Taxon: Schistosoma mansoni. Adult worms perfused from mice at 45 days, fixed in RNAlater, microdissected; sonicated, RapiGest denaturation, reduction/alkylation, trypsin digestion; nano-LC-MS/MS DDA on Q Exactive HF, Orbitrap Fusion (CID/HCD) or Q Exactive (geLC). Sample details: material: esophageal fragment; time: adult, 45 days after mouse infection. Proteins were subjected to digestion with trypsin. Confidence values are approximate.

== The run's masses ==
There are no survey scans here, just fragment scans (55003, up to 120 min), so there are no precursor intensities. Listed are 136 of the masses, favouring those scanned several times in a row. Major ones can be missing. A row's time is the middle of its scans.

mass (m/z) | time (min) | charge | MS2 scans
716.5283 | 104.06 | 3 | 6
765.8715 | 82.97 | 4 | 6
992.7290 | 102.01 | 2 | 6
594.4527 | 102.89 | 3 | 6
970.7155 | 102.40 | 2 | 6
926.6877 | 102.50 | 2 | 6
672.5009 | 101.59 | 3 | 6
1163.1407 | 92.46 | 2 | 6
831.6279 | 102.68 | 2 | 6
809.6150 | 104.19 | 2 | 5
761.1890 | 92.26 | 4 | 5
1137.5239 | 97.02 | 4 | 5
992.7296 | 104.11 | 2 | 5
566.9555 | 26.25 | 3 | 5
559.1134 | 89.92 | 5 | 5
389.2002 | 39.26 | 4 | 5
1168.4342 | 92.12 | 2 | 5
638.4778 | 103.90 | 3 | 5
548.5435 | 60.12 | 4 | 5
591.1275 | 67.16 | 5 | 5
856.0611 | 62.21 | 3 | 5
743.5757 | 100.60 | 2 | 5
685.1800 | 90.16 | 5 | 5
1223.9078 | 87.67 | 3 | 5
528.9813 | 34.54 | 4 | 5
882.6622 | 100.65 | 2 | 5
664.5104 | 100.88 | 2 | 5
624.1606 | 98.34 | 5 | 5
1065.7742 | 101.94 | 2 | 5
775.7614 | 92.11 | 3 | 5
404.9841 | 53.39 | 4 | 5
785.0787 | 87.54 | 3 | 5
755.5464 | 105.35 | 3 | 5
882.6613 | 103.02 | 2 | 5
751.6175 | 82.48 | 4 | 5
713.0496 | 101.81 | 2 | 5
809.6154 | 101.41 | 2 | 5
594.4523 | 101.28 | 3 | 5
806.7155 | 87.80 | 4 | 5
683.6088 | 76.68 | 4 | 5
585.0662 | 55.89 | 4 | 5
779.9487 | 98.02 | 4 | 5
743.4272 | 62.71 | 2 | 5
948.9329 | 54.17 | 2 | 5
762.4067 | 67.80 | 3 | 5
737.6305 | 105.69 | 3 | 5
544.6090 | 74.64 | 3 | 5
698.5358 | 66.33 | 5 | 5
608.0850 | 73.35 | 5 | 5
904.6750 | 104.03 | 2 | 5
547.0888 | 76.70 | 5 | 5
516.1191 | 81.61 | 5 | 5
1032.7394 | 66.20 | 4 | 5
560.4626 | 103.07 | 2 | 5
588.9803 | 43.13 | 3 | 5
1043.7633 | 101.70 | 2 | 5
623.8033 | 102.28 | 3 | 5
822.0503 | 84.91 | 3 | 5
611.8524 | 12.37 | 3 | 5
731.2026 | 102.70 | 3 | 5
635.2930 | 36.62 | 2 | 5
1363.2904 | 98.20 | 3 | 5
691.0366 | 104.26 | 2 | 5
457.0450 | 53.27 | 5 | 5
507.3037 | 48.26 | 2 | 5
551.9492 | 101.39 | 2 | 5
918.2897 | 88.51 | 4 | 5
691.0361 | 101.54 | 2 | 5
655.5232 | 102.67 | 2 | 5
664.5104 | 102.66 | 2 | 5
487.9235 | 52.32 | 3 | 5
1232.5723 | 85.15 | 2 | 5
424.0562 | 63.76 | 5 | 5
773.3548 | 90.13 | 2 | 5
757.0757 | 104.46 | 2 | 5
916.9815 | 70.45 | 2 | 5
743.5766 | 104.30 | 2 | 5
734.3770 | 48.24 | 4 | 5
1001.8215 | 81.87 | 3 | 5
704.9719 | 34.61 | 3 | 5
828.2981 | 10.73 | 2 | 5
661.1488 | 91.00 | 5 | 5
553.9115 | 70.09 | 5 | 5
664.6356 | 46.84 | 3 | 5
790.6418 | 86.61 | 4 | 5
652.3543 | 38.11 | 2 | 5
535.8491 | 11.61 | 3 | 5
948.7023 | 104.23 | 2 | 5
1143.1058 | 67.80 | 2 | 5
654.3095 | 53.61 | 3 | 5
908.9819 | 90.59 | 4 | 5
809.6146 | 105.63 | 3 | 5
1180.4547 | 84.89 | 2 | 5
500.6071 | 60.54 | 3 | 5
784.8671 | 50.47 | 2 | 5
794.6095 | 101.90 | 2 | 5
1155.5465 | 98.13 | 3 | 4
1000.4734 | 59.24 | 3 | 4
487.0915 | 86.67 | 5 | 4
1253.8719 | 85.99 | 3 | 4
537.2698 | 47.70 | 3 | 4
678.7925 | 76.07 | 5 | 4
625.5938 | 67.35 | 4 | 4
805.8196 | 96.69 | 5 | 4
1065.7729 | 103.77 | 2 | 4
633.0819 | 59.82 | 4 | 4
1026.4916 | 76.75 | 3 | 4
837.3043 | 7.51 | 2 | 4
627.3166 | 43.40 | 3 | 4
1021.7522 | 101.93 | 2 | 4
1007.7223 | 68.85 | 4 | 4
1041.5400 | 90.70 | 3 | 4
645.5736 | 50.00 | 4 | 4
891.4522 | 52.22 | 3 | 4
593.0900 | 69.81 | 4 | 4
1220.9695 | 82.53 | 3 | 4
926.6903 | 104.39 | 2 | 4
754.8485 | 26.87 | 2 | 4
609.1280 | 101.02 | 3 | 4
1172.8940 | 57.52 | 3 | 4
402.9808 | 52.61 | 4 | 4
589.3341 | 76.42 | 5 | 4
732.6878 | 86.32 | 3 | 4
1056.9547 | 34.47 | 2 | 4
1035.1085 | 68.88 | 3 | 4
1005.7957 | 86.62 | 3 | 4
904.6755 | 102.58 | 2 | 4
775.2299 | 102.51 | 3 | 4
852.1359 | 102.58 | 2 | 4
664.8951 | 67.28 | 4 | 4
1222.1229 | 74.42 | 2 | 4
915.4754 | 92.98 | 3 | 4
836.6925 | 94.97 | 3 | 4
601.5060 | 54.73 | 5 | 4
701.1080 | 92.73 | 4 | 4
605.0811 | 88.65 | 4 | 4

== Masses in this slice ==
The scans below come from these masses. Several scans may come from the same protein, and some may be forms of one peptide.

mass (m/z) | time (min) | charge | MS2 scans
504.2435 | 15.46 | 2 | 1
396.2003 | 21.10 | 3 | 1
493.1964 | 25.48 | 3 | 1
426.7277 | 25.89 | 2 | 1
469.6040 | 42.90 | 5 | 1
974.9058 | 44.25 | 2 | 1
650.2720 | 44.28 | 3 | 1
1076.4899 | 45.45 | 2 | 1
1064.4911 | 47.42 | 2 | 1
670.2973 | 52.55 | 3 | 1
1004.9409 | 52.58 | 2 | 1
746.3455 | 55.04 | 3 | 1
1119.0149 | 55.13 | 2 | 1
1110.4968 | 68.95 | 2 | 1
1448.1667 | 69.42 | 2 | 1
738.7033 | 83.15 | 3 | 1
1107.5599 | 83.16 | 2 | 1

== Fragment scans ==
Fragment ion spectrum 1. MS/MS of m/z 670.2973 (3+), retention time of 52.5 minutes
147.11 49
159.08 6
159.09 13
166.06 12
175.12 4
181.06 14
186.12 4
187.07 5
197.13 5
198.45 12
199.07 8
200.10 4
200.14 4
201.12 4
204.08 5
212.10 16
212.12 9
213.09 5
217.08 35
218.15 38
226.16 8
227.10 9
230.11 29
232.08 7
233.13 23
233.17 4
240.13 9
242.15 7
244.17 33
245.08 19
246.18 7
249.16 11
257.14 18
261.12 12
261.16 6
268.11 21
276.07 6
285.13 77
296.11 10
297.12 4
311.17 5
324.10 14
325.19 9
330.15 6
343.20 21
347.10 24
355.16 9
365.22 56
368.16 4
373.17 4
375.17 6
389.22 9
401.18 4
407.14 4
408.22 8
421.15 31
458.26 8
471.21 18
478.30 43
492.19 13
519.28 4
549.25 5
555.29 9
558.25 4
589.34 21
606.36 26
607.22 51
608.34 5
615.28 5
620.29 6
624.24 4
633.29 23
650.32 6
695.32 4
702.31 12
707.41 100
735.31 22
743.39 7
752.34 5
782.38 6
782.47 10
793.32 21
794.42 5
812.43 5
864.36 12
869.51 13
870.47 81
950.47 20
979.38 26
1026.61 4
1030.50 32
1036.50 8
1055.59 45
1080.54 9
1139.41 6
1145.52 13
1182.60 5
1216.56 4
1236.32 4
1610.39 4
Peak annotations: 147.11 y1 +K | 218.15 y2 +A | 365.22 y3 +F | 478.30 y4 +L | 606.36 y5 +Q | 707.41 y6 +T | 870.47 y7 +Y | 1030.50 y8 +C(cam) | 1145.52 y9 +D | 1216.56 y10 +A | 245.08 b2 +DE | 373.17 b3 +K | 633.29 b5 +PY | 793.32 b6 +C(cam) | 864.36 b7 +A | 979.38 b8 +D | 1139.41 b9 +C(cam) | 200.14 y2-18 | 201.12 y2-17 | 589.34 y5-17 | 355.16 b3-18 | 227.10 b4-17^2 | 615.28 b5-18 | 217.08 a2 | 159.08 internal AD-28 | 187.07 internal AD | 204.08 internal C(cam)A-28 | 212.10 internal TQ-18 | 226.16 internal KP | 230.11 internal TQ | 232.08 internal C(cam)A | 233.13 internal PY-28 | 233.17 internal LF-28 | 242.15 internal QL | 261.12 internal PY | 261.16 internal LF | 276.07 internal DC(cam) | 296.11 internal YC(cam)-28 | 324.10 internal YC(cam) | 325.19 internal TQL-18 | 343.20 internal TQL | 347.10 internal C(cam)AD | 389.22 internal KPY | 421.15 internal PYC(cam) | 492.19 internal PYC(cam)A | 549.25 internal KPYC(cam) | 607.22 internal PYC(cam)AD
Candidates:
1. DEKPYC(cam)ADC(cam)YTQLFAK (99%)
From: Putative four and A half lim domains (A0A3Q0KNU4)
Further peaks fit a co-eluting peptide: FHWSPNITLPK (2+), giving 244.17 y2 | 285.13 b2 | 471.21 b3 | 558.25 b4 | 782.47 y7 | 869.51 y8 | 1055.59 y9

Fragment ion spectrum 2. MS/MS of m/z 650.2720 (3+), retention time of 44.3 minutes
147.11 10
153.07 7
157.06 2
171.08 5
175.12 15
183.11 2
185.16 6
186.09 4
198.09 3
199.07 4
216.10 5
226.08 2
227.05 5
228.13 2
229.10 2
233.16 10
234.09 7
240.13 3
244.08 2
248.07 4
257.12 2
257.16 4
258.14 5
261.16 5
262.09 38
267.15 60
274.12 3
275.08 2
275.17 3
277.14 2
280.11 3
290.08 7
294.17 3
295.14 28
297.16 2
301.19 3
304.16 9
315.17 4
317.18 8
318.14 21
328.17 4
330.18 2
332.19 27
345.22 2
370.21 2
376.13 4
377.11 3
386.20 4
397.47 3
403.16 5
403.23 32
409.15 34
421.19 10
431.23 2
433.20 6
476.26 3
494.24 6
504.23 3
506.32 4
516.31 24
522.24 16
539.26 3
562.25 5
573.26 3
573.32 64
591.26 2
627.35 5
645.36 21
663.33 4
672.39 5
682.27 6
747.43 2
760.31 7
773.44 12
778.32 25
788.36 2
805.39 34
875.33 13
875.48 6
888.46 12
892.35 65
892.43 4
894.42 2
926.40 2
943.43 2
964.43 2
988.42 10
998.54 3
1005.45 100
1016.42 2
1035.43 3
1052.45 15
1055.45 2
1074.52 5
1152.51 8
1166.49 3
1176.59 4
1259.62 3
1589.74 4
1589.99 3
Peak annotations: 147.11 y1 +K | 275.17 y2 +Q | 332.19 y3 +G | 403.23 y4 +A | 516.31 y5 +L | 645.36 y6 +E | 805.39 y7 +C(cam) | 1052.45 y9 +C(cam)S | 1166.49 y10 +N | 262.09 b2 +TC(cam) | 409.15 b3 +F | 522.24 b4 +L | 682.27 b5 +C(cam) | 257.16 y2-18 | 258.14 y2-17 | 315.17 y3-17 | 386.20 y4-17 | 627.35 y6-18 | 788.36 y7-17 | 1035.43 y9-17 | 244.08 b2-18 | 504.23 b4-18 | 234.09 a2 | 494.24 a4 | 257.12 internal AGQ | 370.21 internal LAGQ | 376.13 internal C(cam)TN | 377.11 internal SC(cam)E | 403.16 internal C(cam)EL | 421.19 internal C(cam)FL
Candidates:
1. TC(cam)FLC(cam)TNC(cam)SC(cam)ELAGQK (99%)
From: Putative four and A half lim domains (A0A3Q0KNU4)
Further peaks fit a co-eluting peptide: FFLNESEEER (2+), giving 175.12 y1 | 295.14 b2 | 304.16 y2 | 433.20 y3 | 562.25 y4 | 778.32 y6 | 1005.45 y8 | 1152.51 y9

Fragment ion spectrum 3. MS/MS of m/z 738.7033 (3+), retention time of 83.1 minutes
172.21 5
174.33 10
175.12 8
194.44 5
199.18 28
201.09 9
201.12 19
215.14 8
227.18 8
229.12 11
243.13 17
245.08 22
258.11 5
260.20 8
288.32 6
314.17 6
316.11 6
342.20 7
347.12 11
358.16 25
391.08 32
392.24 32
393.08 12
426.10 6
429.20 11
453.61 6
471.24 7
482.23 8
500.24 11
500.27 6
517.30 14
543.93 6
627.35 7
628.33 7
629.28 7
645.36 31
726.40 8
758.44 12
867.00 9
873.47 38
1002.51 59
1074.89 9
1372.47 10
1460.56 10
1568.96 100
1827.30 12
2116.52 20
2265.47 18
Peak annotations: 260.20 y2 +IK | 517.30 y4 +QE | 645.36 y5 +Q | 758.44 y6 +I | 873.47 y7 +D | 1002.51 y8 +E | 227.18 b2 +LI | 342.20 b3 +D | 726.40 b7 | 500.27 y4-17 | 627.35 y5-18 | 628.33 y5-17 | 314.17 y5-18^2 | 199.18 a2 | 316.11 internal AED | 358.16 internal DLE | 429.20 internal DLEA | 471.24 internal IDLE
Candidates:
1. LIDLEAAEDEIEDIQQEIK (99%)
From: non-specific serine/threonine protein kinase (G4VR95)

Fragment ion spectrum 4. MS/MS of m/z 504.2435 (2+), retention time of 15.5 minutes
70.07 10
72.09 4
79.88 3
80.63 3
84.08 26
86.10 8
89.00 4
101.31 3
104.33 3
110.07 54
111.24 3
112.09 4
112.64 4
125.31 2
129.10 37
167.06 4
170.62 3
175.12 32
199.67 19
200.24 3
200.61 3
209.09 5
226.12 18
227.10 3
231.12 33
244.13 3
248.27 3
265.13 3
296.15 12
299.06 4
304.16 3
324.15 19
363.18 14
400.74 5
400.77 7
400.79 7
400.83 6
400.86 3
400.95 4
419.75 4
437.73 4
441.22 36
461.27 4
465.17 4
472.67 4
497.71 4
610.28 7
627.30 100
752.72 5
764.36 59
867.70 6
Peak annotations: 175.12 y1 +R | 304.16 y2 +E | 441.22 y3 +H | 627.30 y4 +W | 764.36 y5 +H | 244.13 b2 +DK | 610.28 y4-17 | 437.73 y6-18^2 | 226.12 b2-18 | 227.10 b2-17 | 363.18 b3-18 | 296.15 internal HW-28 | 324.15 internal HW | 84.08 K-17 immonium | 110.07 H immonium | 112.09 R-17 immonium
Candidates:
1. DKHWHER (99%)
From: Putative four and A half lim domains (A0A3Q0KNU4)

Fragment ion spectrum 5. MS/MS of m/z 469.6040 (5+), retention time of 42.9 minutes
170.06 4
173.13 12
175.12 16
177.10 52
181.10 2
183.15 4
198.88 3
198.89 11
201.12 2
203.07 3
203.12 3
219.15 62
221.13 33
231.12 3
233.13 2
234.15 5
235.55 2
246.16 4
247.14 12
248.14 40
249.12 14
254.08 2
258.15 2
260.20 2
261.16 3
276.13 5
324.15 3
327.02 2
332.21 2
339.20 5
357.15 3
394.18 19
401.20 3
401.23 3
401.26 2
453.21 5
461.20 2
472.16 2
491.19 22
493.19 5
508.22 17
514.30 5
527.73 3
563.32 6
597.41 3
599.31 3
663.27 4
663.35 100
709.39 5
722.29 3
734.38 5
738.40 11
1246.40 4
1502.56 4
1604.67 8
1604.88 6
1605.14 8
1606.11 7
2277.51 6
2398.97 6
Peak annotations: 234.15 y2 +SK | 394.18 y3 +C(cam) | 508.22 y4 +N | 493.19 y11^3 | 247.14 b2 +FV | 491.19 y4-17 | 219.15 a2
Candidates:
1. FVTFEDKHWHSDC(cam)FNC(cam)SK (90%)
From: Putative four and A half lim domains (A0A3Q0KNU4)

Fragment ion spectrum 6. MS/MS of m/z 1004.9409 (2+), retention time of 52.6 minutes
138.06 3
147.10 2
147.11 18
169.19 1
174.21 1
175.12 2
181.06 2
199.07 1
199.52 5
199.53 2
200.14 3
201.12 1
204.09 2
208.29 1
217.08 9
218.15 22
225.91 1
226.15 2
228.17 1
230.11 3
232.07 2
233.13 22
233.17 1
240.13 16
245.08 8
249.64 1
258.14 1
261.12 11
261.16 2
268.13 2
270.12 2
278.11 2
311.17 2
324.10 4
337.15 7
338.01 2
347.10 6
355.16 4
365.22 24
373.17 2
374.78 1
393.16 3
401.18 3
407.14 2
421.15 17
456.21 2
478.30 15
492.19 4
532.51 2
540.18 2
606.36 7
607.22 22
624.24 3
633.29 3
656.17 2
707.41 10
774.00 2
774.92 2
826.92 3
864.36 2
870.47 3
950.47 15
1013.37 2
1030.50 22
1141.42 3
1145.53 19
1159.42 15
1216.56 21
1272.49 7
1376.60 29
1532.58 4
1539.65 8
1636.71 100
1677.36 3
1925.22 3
The same neutral mass as scan 1, in a different charge state and at about the same time. Shared peaks include scan 1's y3, y4, y5, y6, y7, y8, y9 and y10.
Peak annotations: 147.11 y1 +K | 218.15 y2 +A | 365.22 y3 +F | 478.30 y4 +L | 606.36 y5 +Q | 707.41 y6 +T | 870.47 y7 +Y | 1030.50 y8 +C(cam) | 1145.53 y9 +D | 1216.56 y10 +A | 1376.60 y11 +C(cam) | 1539.65 y12 +Y | 1636.71 y13 +P | 245.08 b2 +DE | 373.17 b3 +K | 633.29 b5 +PY | 864.36 b7 +C(cam)A | 200.14 y2-18 | 201.12 y2-17 | 355.16 b3-18 | 217.08 a2 | 226.15 internal KP | 230.11 internal TQ | 232.07 internal C(cam)A | 233.13 internal PY-28 | 233.17 internal LF-28 | 240.13 internal EK-18 | 258.14 internal EK | 261.12 internal PY | 261.16 internal LF | 324.10 internal YC(cam) | 347.10 internal C(cam)AD | 421.15 internal PYC(cam) | 492.19 internal PYC(cam)A | 540.18 internal DC(cam)YT | 607.22 internal PYC(cam)AD
Candidates:
1. DEKPYC(cam)ADC(cam)YTQLFAK (99%)
From: Putative four and A half lim domains (A0A3Q0KNU4)

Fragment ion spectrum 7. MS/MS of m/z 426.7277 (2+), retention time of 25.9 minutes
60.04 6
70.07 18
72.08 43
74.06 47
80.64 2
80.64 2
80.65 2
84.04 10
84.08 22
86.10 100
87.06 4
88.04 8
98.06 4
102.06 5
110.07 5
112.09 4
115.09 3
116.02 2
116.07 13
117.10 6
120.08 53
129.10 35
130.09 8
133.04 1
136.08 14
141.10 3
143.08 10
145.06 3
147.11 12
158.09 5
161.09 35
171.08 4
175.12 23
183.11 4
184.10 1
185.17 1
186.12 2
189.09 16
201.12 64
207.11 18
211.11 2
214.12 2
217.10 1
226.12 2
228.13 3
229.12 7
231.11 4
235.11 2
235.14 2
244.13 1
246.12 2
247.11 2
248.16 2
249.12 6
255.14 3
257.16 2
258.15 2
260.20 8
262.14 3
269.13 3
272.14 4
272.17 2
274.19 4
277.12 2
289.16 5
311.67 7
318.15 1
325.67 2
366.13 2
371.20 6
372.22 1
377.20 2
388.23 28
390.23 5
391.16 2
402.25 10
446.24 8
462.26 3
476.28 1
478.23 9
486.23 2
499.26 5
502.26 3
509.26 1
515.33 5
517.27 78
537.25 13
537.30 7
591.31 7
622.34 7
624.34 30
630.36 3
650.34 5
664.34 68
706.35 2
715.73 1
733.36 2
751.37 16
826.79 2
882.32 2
Peak annotations: 147.11 y1 +K | 262.14 y2 +D | 390.23 y3 +K | 537.30 y4 +F | 624.34 y5 +S | 229.12 b2 +DL | 591.31 b5 +SFK | 129.10 y1-18 | 130.09 y1-17 | 244.13 y2-18 | 372.22 y3-18 | 211.11 b2-18 | 88.04 a1 | 201.12 a2 | 478.23 internal SFKD | 60.04 S immonium | 84.08 K-17 immonium | 86.10 L/I immonium | 120.08 F immonium
Candidates:
1. DLSFKDK (99%)
From: Putative four and A half lim domains (A0A3Q0KNU4)
Further peaks fit a co-eluting peptide: TSFENVR (2+), giving 175.12 y1 | 189.09 b2 | 274.19 y2 | 388.23 y3 | 517.27 y4 | 664.34 y5 | 751.37 y6

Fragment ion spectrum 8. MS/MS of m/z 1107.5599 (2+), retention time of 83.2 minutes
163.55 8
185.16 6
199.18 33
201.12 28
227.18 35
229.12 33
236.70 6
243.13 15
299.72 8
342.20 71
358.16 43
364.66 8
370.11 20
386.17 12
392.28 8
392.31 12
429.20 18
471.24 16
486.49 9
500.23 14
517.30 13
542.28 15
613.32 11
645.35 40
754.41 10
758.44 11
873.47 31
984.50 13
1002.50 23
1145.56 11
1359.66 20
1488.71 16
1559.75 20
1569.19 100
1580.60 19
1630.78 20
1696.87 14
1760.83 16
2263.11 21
The same neutral mass as scan 3, in a different charge state and at about the same time. Recurring here: scan 3's b2, b3, y4, y5, y6, y7 and y8.
Peak annotations: 517.30 y4 | 645.35 y5 +Q | 758.44 y6 +I | 873.47 y7 +D | 1002.50 y8 +E | 1359.66 y11 +DEI | 1488.71 y12 +E | 1559.75 y13 +A | 1630.78 y14 +A | 227.18 b2 +LI | 342.20 b3 +D | 984.50 y8-18 | 199.18 a2 | 201.12 internal ID-28 | 229.12 internal ID | 243.13 internal LE | 358.16 internal DLE | 386.17 internal QQE | 429.20 internal DLEA | 471.24 internal IDLE
Candidates:
1. LIDLEAAEDEIEDIQQEIK (99%)
From: non-specific serine/threonine protein kinase (G4VR95)

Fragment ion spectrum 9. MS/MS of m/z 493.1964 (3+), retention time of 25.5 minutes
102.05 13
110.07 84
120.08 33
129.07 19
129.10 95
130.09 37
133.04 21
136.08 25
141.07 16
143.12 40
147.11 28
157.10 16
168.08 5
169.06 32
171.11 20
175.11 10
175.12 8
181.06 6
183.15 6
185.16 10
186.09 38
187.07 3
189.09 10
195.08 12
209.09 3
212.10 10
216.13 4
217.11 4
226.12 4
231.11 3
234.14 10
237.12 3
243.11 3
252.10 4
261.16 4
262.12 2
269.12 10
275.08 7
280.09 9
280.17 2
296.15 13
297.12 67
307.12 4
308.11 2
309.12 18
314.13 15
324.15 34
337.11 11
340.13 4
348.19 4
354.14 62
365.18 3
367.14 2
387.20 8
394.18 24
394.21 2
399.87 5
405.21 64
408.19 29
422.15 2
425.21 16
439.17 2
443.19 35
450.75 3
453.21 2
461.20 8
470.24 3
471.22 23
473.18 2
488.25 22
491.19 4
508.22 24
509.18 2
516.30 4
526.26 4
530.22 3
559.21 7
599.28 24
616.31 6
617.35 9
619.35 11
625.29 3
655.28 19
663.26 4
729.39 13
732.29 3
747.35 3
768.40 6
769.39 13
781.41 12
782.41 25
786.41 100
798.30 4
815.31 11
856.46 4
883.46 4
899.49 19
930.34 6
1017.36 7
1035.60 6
Relative to scan 5, this peptide measures about 866.42 Da lighter. Shared peaks include scan 5's y2, y3 and y4.
Peak annotations: 147.11 y1 +K | 234.14 y2 +S | 394.18 y3 +C(cam) | 508.22 y4 +N | 655.28 y5 +F | 815.31 y6 +C(cam) | 930.34 y7 +D | 1017.36 y8 +S | 509.18 y8^2 | 324.15 b2 +HW | 461.20 b3 +H | 231.11 b3^2 | 663.26 b5 +SD | 129.10 y1-18 | 130.09 y1-17 | 216.13 y2-18 | 491.19 y4-17 | 798.30 y6-17 | 443.19 b3-18 | 530.22 b4-18 | 296.15 a2 | 340.13 internal HSD | 422.15 internal C(cam)FN | 110.07 H immonium | 120.08 F immonium | 133.04 C(cam) immonium
Candidates:
1. HWHSDC(cam)FNC(cam)SK (99%)
From: Putative four and A half lim domains (A0A3Q0KNU4)

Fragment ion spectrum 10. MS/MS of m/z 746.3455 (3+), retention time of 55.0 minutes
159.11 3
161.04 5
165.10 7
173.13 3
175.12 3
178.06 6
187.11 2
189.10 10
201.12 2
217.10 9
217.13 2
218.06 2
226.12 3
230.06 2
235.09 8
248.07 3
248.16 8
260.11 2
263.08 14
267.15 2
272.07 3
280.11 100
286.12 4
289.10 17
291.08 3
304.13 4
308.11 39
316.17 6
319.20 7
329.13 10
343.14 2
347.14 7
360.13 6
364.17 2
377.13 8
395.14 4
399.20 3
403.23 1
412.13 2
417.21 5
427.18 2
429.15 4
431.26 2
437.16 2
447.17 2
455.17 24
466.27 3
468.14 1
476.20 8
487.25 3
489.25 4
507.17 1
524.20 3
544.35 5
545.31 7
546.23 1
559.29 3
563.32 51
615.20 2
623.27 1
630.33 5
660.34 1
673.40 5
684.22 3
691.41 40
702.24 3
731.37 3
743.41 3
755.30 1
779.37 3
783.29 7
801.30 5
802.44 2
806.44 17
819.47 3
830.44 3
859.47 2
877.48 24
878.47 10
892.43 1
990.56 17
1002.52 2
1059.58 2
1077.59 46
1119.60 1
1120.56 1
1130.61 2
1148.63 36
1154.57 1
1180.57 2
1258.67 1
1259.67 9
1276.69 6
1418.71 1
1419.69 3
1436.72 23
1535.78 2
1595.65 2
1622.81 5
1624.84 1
Peak annotations: 248.16 y2 +TK | 319.20 y3 +A | 466.27 y4 +F | 563.32 y5 +P | 691.41 y6 +K | 806.44 y7 +D | 877.48 y8 +A | 990.56 y9 +L | 1077.59 y10 +S | 1148.63 y11 +A | 1276.69 y12 +Q | 1436.72 y13 +C(cam) | 1535.78 y14 +V | 1622.81 y15 +S | 308.11 b2 +C(cam)F | 455.17 b3 +F | 615.20 b4 +C(cam) | 702.24 b5 +S | 801.30 b6 +V | 545.31 y5-18 | 673.40 y6-18 | 859.47 y8-18 | 1059.58 y10-18 | 1130.61 y11-18 | 1258.67 y12-18 | 1259.67 y12-17 | 1418.71 y13-18 | 1419.69 y13-17 | 437.16 b3-18 | 684.22 b5-18 | 783.29 b6-18 | 280.11 a2 | 427.18 a3 | 159.11 internal SV-28 | 173.13 internal SL-28 | 187.11 internal SV | 201.12 internal SL | 230.06 internal C(cam)S-18 | 248.07 internal C(cam)S | 260.11 internal VC(cam) | 289.10 internal C(cam)Q | 316.17 internal PFA | 329.13 internal C(cam)SV-18 | 347.14 internal C(cam)SV | 360.13 internal C(cam)QA | 377.13 internal FC(cam)S-18 | 395.14 internal FC(cam)S | 417.21 internal PFAT | 447.17 internal C(cam)QAS | 507.17 internal C(cam)SVC(cam)
Candidates:
1. C(cam)FFC(cam)SVC(cam)QASLADKPFATK (99%)
From: Putative four and A half lim domains (A0A3Q0KNU4)

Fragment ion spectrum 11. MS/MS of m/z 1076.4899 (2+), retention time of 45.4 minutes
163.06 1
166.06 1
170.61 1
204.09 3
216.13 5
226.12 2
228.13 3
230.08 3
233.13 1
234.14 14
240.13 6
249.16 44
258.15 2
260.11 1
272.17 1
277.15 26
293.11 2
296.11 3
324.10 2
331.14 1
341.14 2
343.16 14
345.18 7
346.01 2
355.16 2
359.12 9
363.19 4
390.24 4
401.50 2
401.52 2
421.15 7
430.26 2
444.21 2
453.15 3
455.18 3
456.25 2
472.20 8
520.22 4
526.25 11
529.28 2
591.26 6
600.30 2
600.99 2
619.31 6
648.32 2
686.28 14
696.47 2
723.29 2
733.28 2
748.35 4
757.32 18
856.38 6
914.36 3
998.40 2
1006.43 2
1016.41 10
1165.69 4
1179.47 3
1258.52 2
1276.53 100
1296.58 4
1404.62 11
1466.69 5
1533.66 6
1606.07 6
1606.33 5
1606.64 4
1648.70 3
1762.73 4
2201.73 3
Peak annotations: 234.14 y2 +SK | 363.19 y3 +E | 526.25 y4 +Y | 686.28 y5 +C(cam) | 757.32 y6 +A | 856.38 y7 +V | 1016.41 y8 +C(cam) | 1179.47 y9 +Y | 1276.53 y10 +P | 1404.62 y11 +K | 1533.66 y12 +E | 1648.70 y13 +D | 1762.73 y14 +N | 277.15 b2 +YI | 390.24 b3 +L | 619.31 b5 +ND | 748.35 b6 +E | 1296.58 b10 | 1466.69 b12 +VA | 216.13 y2-18 | 345.18 y3-18 | 998.40 y8-18 | 1258.52 y10-18 | 249.16 a2 | 228.13 internal LN | 230.08 internal ND | 240.13 internal EK-18 | 258.15 internal EK | 260.11 internal C(cam)V | 293.11 internal YE | 296.11 internal YC(cam)-28 | 324.10 internal YC(cam) | 331.14 internal C(cam)VA | 343.16 internal LND | 359.12 internal NDE | 421.15 internal PYC(cam) | 453.15 internal C(cam)YE | 456.25 internal ILND | 472.20 internal LNDE | 520.22 internal PYC(cam)V | 591.26 internal PYC(cam)VA
Candidates:
1. YILNDEKPYC(cam)VAC(cam)YESK (99%)
From: Putative four and A half lim domains (A0A3Q0KNU4)

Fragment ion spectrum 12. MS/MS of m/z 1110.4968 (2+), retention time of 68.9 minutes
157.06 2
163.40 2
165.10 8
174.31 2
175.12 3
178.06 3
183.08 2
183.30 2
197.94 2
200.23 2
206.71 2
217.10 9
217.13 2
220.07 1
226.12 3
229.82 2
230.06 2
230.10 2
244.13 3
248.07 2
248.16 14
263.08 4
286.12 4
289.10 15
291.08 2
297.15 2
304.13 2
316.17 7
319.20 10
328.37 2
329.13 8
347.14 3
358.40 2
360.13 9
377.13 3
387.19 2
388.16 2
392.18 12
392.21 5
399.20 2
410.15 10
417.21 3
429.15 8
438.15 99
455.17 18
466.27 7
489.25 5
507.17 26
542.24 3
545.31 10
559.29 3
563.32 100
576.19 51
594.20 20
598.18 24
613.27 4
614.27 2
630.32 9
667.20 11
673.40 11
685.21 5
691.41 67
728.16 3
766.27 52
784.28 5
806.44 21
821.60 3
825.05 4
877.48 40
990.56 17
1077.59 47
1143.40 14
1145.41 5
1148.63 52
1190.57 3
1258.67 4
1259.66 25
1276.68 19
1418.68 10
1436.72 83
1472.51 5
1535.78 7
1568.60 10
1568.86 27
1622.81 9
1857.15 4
Compared with scan 10, this peptide measures about 17.04 Da lighter. Recurring here: scan 10's y8, y9, y10, y11, y12, y13, y14 and y15. Moved by the same mass: scan 10's b3 to 438.15, b4 to 598.18, b5 to 685.21, b6 to 784.28.
Peak annotations: 248.16 y2 +TK | 319.20 y3 +A | 466.27 y4 +F | 563.32 y5 +P | 691.41 y6 +K | 806.44 y7 +D | 877.48 y8 +A | 990.56 y9 +L | 1077.59 y10 +S | 1148.63 y11 +A | 1276.68 y12 +Q | 1436.72 y13 +C(cam) | 1535.78 y14 +V | 1622.81 y15 +S | 291.08 b2 +C(pyrocam)F | 438.15 b3 +F | 598.18 b4 +C(cam) | 685.21 b5 +S | 784.28 b6 +V | 1143.40 b9 +C(cam)QA | 545.31 y5-18 | 673.40 y6-18 | 1258.67 y12-18 | 1259.66 y12-17 | 667.20 b5-18 | 766.27 b6-18 | 263.08 a2 | 410.15 a3 | 220.07 internal C(cam)S-28 | 230.06 internal C(cam)S-18 | 244.13 internal DK | 248.07 internal C(cam)S | 289.10 internal C(cam)Q | 316.17 internal PFA | 360.13 internal C(cam)QA | 387.19 internal SLAD | 388.16 internal VC(cam)Q | 417.21 internal PFAT | 455.17 internal FFC(cam) | 507.17 internal C(cam)SVC(cam)
Candidates:
1. C(pyrocam)FFC(cam)SVC(cam)QASLADKPFATK (75%)
2. other (25%)
From: Putative four and A half lim domains (A0A3Q0KNU4), if the peptide is right

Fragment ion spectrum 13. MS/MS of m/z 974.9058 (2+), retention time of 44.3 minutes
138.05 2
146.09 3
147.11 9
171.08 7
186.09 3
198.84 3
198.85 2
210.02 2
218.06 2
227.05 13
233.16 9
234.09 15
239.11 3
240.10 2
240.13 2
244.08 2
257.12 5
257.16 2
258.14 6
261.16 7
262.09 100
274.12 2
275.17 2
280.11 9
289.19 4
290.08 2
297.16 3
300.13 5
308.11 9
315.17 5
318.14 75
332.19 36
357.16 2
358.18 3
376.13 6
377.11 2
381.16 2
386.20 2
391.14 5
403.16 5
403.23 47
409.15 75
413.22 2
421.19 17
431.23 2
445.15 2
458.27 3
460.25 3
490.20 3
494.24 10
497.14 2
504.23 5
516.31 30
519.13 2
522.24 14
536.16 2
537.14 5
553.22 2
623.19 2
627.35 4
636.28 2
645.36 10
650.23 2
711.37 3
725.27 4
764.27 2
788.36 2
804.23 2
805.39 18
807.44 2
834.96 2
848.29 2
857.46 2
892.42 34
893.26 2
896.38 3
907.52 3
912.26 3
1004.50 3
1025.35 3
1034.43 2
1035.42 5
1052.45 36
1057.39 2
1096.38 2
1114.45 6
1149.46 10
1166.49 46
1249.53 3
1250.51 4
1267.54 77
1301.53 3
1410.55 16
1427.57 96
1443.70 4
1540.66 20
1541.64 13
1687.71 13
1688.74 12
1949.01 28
The same neutral mass as scan 2, at another charge and at about the same time. Shared peaks include that scan's y2, y3, y4, y5, y6, y7, y9 and y10.
Peak annotations: 147.11 y1 +K | 275.17 y2 +Q | 332.19 y3 +G | 403.23 y4 +A | 516.31 y5 +L | 645.36 y6 +E | 805.39 y7 +C(cam) | 892.42 y8 +S | 1052.45 y9 +C(cam) | 1166.49 y10 +N | 1267.54 y11 +T | 1427.57 y12 +C(cam) | 1540.66 y13 +L | 1687.71 y14 +F | 262.09 b2 +TC(cam) | 409.15 b3 +F | 522.24 b4 +L | 1057.39 b8 | 257.16 y2-18 | 258.14 y2-17 | 315.17 y3-17 | 386.20 y4-17 | 627.35 y6-18 | 788.36 y7-17 | 1034.43 y9-18 | 1035.42 y9-17 | 1149.46 y10-17 | 1249.53 y11-18 | 1250.51 y11-17 | 1410.55 y12-17 | 244.08 b2-18 | 391.14 b3-18 | 504.23 b4-18 | 234.09 a2 | 381.16 a3 | 494.24 a4 | 186.09 internal GQ | 233.16 internal FL-28 | 257.12 internal AGQ | 261.16 internal FL | 274.12 internal LC(cam) | 280.11 internal C(cam)F-28 | 290.08 internal C(cam)E | 308.11 internal C(cam)F | 376.13 internal C(cam)TN | 377.11 internal SC(cam)E | 403.16 internal C(cam)EL | 421.19 internal C(cam)FL | 490.20 internal SC(cam)EL | 536.16 internal C(cam)TNC(cam) | 537.14 internal C(cam)SC(cam)E
Candidates:
1. TC(cam)FLC(cam)TNC(cam)SC(cam)ELAGQK (99%)
From: Putative four and A half lim domains (A0A3Q0KNU4)

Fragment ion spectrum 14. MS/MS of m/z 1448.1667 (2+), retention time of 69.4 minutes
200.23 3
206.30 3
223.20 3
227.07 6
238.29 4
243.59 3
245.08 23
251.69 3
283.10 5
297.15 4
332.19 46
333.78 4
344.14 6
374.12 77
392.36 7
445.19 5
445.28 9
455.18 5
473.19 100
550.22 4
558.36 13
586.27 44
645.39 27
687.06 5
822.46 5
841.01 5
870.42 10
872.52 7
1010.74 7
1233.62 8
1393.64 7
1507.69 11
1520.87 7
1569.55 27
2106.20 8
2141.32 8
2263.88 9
Peak annotations: 332.19 y3 +GQK | 445.28 y4 +I | 558.36 y5 +L | 645.39 y6 +S | 872.52 y8 +NL | 1233.62 y11 +SNC(cam) | 1507.69 y13 +NC(cam) | 245.08 b2 +(ac)-SD | 374.12 b3 +E | 473.19 b4 +V | 586.27 b5 +I | 870.42 b8 +VNA | 227.07 b2-18 | 455.18 b4-18 | 445.19 a4 | 344.14 internal DEV
Candidates:
1. (ac)-SDEVIVNANEQFNC(cam)SNC(cam)NLSLIGQK (99%)
From: Putative four and A half lim domains (A0A3Q0KNU4)

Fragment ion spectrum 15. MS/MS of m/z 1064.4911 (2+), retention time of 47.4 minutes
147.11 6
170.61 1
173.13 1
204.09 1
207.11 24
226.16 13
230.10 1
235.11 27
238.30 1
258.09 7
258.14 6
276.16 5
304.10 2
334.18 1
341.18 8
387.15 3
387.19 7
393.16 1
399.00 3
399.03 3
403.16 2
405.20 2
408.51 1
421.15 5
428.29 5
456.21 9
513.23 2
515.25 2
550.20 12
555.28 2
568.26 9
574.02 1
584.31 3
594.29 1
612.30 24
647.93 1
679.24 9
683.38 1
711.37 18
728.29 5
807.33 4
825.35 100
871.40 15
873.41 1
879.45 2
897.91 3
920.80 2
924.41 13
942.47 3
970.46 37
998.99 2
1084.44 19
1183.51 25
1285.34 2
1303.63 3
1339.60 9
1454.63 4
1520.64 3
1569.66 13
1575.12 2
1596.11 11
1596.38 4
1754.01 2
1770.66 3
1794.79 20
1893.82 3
Peak annotations: 147.11 y1 +K | 276.16 y2 +E | 405.20 y3 +E | 568.26 y4 +Y | 728.29 y5 +C(cam) | 825.35 y6 +P | 924.41 y7 +V | 1084.44 y8 +C(cam) | 1183.51 y9 +V | 1339.60 y11 +GV | 1454.63 y12 +D | 1569.66 y13 +D | 1794.79 y15 +PK | 897.91 y15^2 | 235.11 b2 +SF | 334.18 b3 +V | 1303.63 b12 | 258.14 y2-18 | 387.19 y3-18 | 807.33 y6-18 | 207.11 a2 | 226.16 internal PK | 230.10 internal PC(cam)-28 | 258.09 internal PC(cam) | 341.18 internal PKD | 387.15 internal DDGV | 421.15 internal PC(cam)Y | 456.21 internal PKDD | 513.23 internal PKDDG | 550.20 internal PC(cam)YE | 612.30 internal PKDDGV | 679.24 internal PC(cam)YEE
Candidates:
1. SFVPKDDGVVC(cam)VPC(cam)YEEK (99%)
From: Putative four and A half lim domains (A0A3Q0KNU4)

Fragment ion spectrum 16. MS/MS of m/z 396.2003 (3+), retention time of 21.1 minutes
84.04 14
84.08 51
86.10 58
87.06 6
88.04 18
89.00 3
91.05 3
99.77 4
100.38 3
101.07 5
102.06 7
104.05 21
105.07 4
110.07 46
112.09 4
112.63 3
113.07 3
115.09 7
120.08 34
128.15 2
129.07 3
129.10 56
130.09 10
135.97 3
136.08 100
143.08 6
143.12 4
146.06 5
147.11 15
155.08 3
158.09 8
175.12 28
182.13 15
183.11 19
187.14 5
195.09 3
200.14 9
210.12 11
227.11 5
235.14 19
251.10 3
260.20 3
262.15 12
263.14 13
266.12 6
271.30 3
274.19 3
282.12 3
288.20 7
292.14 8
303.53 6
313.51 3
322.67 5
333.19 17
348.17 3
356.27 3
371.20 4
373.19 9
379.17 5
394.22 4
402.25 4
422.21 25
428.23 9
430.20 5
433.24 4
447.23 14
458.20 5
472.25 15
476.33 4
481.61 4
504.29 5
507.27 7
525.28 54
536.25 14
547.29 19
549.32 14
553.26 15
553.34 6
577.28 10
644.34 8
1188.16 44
Peak annotations: 147.11 y1 +K | 371.20 y3 +HS | 428.23 y4 +G | 525.28 y5 +P | 263.14 y5^2 | 547.29 b5 | 129.10 y1-18 | 130.09 y1-17 | 507.27 y5-18 | 210.12 b2-18 | 373.19 b3-18 | 472.25 b4-18 | 101.07 a1 | 200.14 a2 | 282.12 internal GHS | 292.14 internal PGH | 379.17 internal PGHS | 84.04 Q-17 immonium | 84.08 K-17 immonium | 88.04 D immonium | 110.07 H immonium | 136.08 Y immonium
Candidates:
1. QVYVGDPGHSK (99%)
From: non-specific serine/threonine protein kinase (G4VR95)

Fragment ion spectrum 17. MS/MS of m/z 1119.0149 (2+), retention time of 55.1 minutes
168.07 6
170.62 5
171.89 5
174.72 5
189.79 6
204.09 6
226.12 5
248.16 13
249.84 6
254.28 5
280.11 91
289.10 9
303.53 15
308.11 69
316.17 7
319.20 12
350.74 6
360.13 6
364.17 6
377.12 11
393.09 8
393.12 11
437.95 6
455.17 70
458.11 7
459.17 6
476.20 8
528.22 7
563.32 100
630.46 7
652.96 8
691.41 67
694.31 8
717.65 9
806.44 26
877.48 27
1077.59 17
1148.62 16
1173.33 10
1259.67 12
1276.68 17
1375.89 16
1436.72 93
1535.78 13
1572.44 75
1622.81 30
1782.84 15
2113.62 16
The same neutral mass as scan 10, in a different charge state and at about the same time. Recurring here: scan 10's y7, y8, y10, y11, y12, y13, y14 and y15.
Peak annotations: 248.16 y2 +TK | 319.20 y3 +A | 563.32 y5 +PF | 691.41 y6 +K | 806.44 y7 +D | 877.48 y8 +A | 1077.59 y10 +SL | 1148.62 y11 +A | 1276.68 y12 +Q | 1436.72 y13 +C(cam) | 1535.78 y14 +V | 1622.81 y15 +S | 1782.84 y16 +C(cam) | 308.11 b2 +C(cam)F | 455.17 b3 +F | 1259.67 y12-17 | 280.11 a2 | 289.10 internal C(cam)Q | 316.17 internal PFA | 360.13 internal C(cam)QA
Candidates:
1. C(cam)FFC(cam)SVC(cam)QASLADKPFATK (99%)
From: Putative four and A half lim domains (A0A3Q0KNU4)

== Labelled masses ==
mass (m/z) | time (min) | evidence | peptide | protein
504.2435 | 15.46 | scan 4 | DKHWHER | Putative four and A half lim domains (A0A3Q0KNU4)
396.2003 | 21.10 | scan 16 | QVYVGDPGHSK | non-specific serine/threonine protein kinase (G4VR95)
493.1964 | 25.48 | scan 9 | HWHSDC(cam)FNC(cam)SK | Putative four and A half lim domains (A0A3Q0KNU4)
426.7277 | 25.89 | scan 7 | DLSFKDK | Putative four and A half lim domains (A0A3Q0KNU4)
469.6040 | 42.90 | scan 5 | FVTFEDKHWHSDC(cam)FNC(cam)SK | Putative four and A half lim domains (A0A3Q0KNU4)
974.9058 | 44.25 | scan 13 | TC(cam)FLC(cam)TNC(cam)SC(cam)ELAGQK | Putative four and A half lim domains (A0A3Q0KNU4)
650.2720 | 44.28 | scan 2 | TC(cam)FLC(cam)TNC(cam)SC(cam)ELAGQK | Putative four and A half lim domains (A0A3Q0KNU4)
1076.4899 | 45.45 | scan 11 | YILNDEKPYC(cam)VAC(cam)YESK | Putative four and A half lim domains (A0A3Q0KNU4)
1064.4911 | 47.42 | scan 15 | SFVPKDDGVVC(cam)VPC(cam)YEEK | Putative four and A half lim domains (A0A3Q0KNU4)
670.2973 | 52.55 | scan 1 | DEKPYC(cam)ADC(cam)YTQLFAK | Putative four and A half lim domains (A0A3Q0KNU4)
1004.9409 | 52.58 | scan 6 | DEKPYC(cam)ADC(cam)YTQLFAK | Putative four and A half lim domains (A0A3Q0KNU4)
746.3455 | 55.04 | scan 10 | C(cam)FFC(cam)SVC(cam)QASLADKPFATK | Putative four and A half lim domains (A0A3Q0KNU4)
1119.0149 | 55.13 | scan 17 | C(cam)FFC(cam)SVC(cam)QASLADKPFATK | Putative four and A half lim domains (A0A3Q0KNU4)
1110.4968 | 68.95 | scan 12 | C(pyrocam)FFC(cam)SVC(cam)QASLADKPFATK (uncertain) | Putative four and A half lim domains (A0A3Q0KNU4), if the peptide is right
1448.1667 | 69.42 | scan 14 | (ac)-SDEVIVNANEQFNC(cam)SNC(cam)NLSLIGQK | Putative four and A half lim domains (A0A3Q0KNU4)
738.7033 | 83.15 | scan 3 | LIDLEAAEDEIEDIQQEIK | non-specific serine/threonine protein kinase (G4VR95)
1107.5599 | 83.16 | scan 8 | LIDLEAAEDEIEDIQQEIK | non-specific serine/threonine protein kinase (G4VR95)

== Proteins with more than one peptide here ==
- Scans 1, 2, 4, 5, 6, 7, 9, 10, 11, 13, 14, 15 and 17: 10 peptides of Putative four and A half lim domains (A0A3Q0KNU4). These scans cover residues 2-43, 61-91, 148-165, 192-207, 212-227 and 244-261 of its 285 residues. Scan 12 may belong here too.
- Scans 3, 8 and 16: 2 peptides of non-specific serine/threonine protein kinase (G4VR95). These scans cover residues 49-67 and 497-507 of its 621 residues.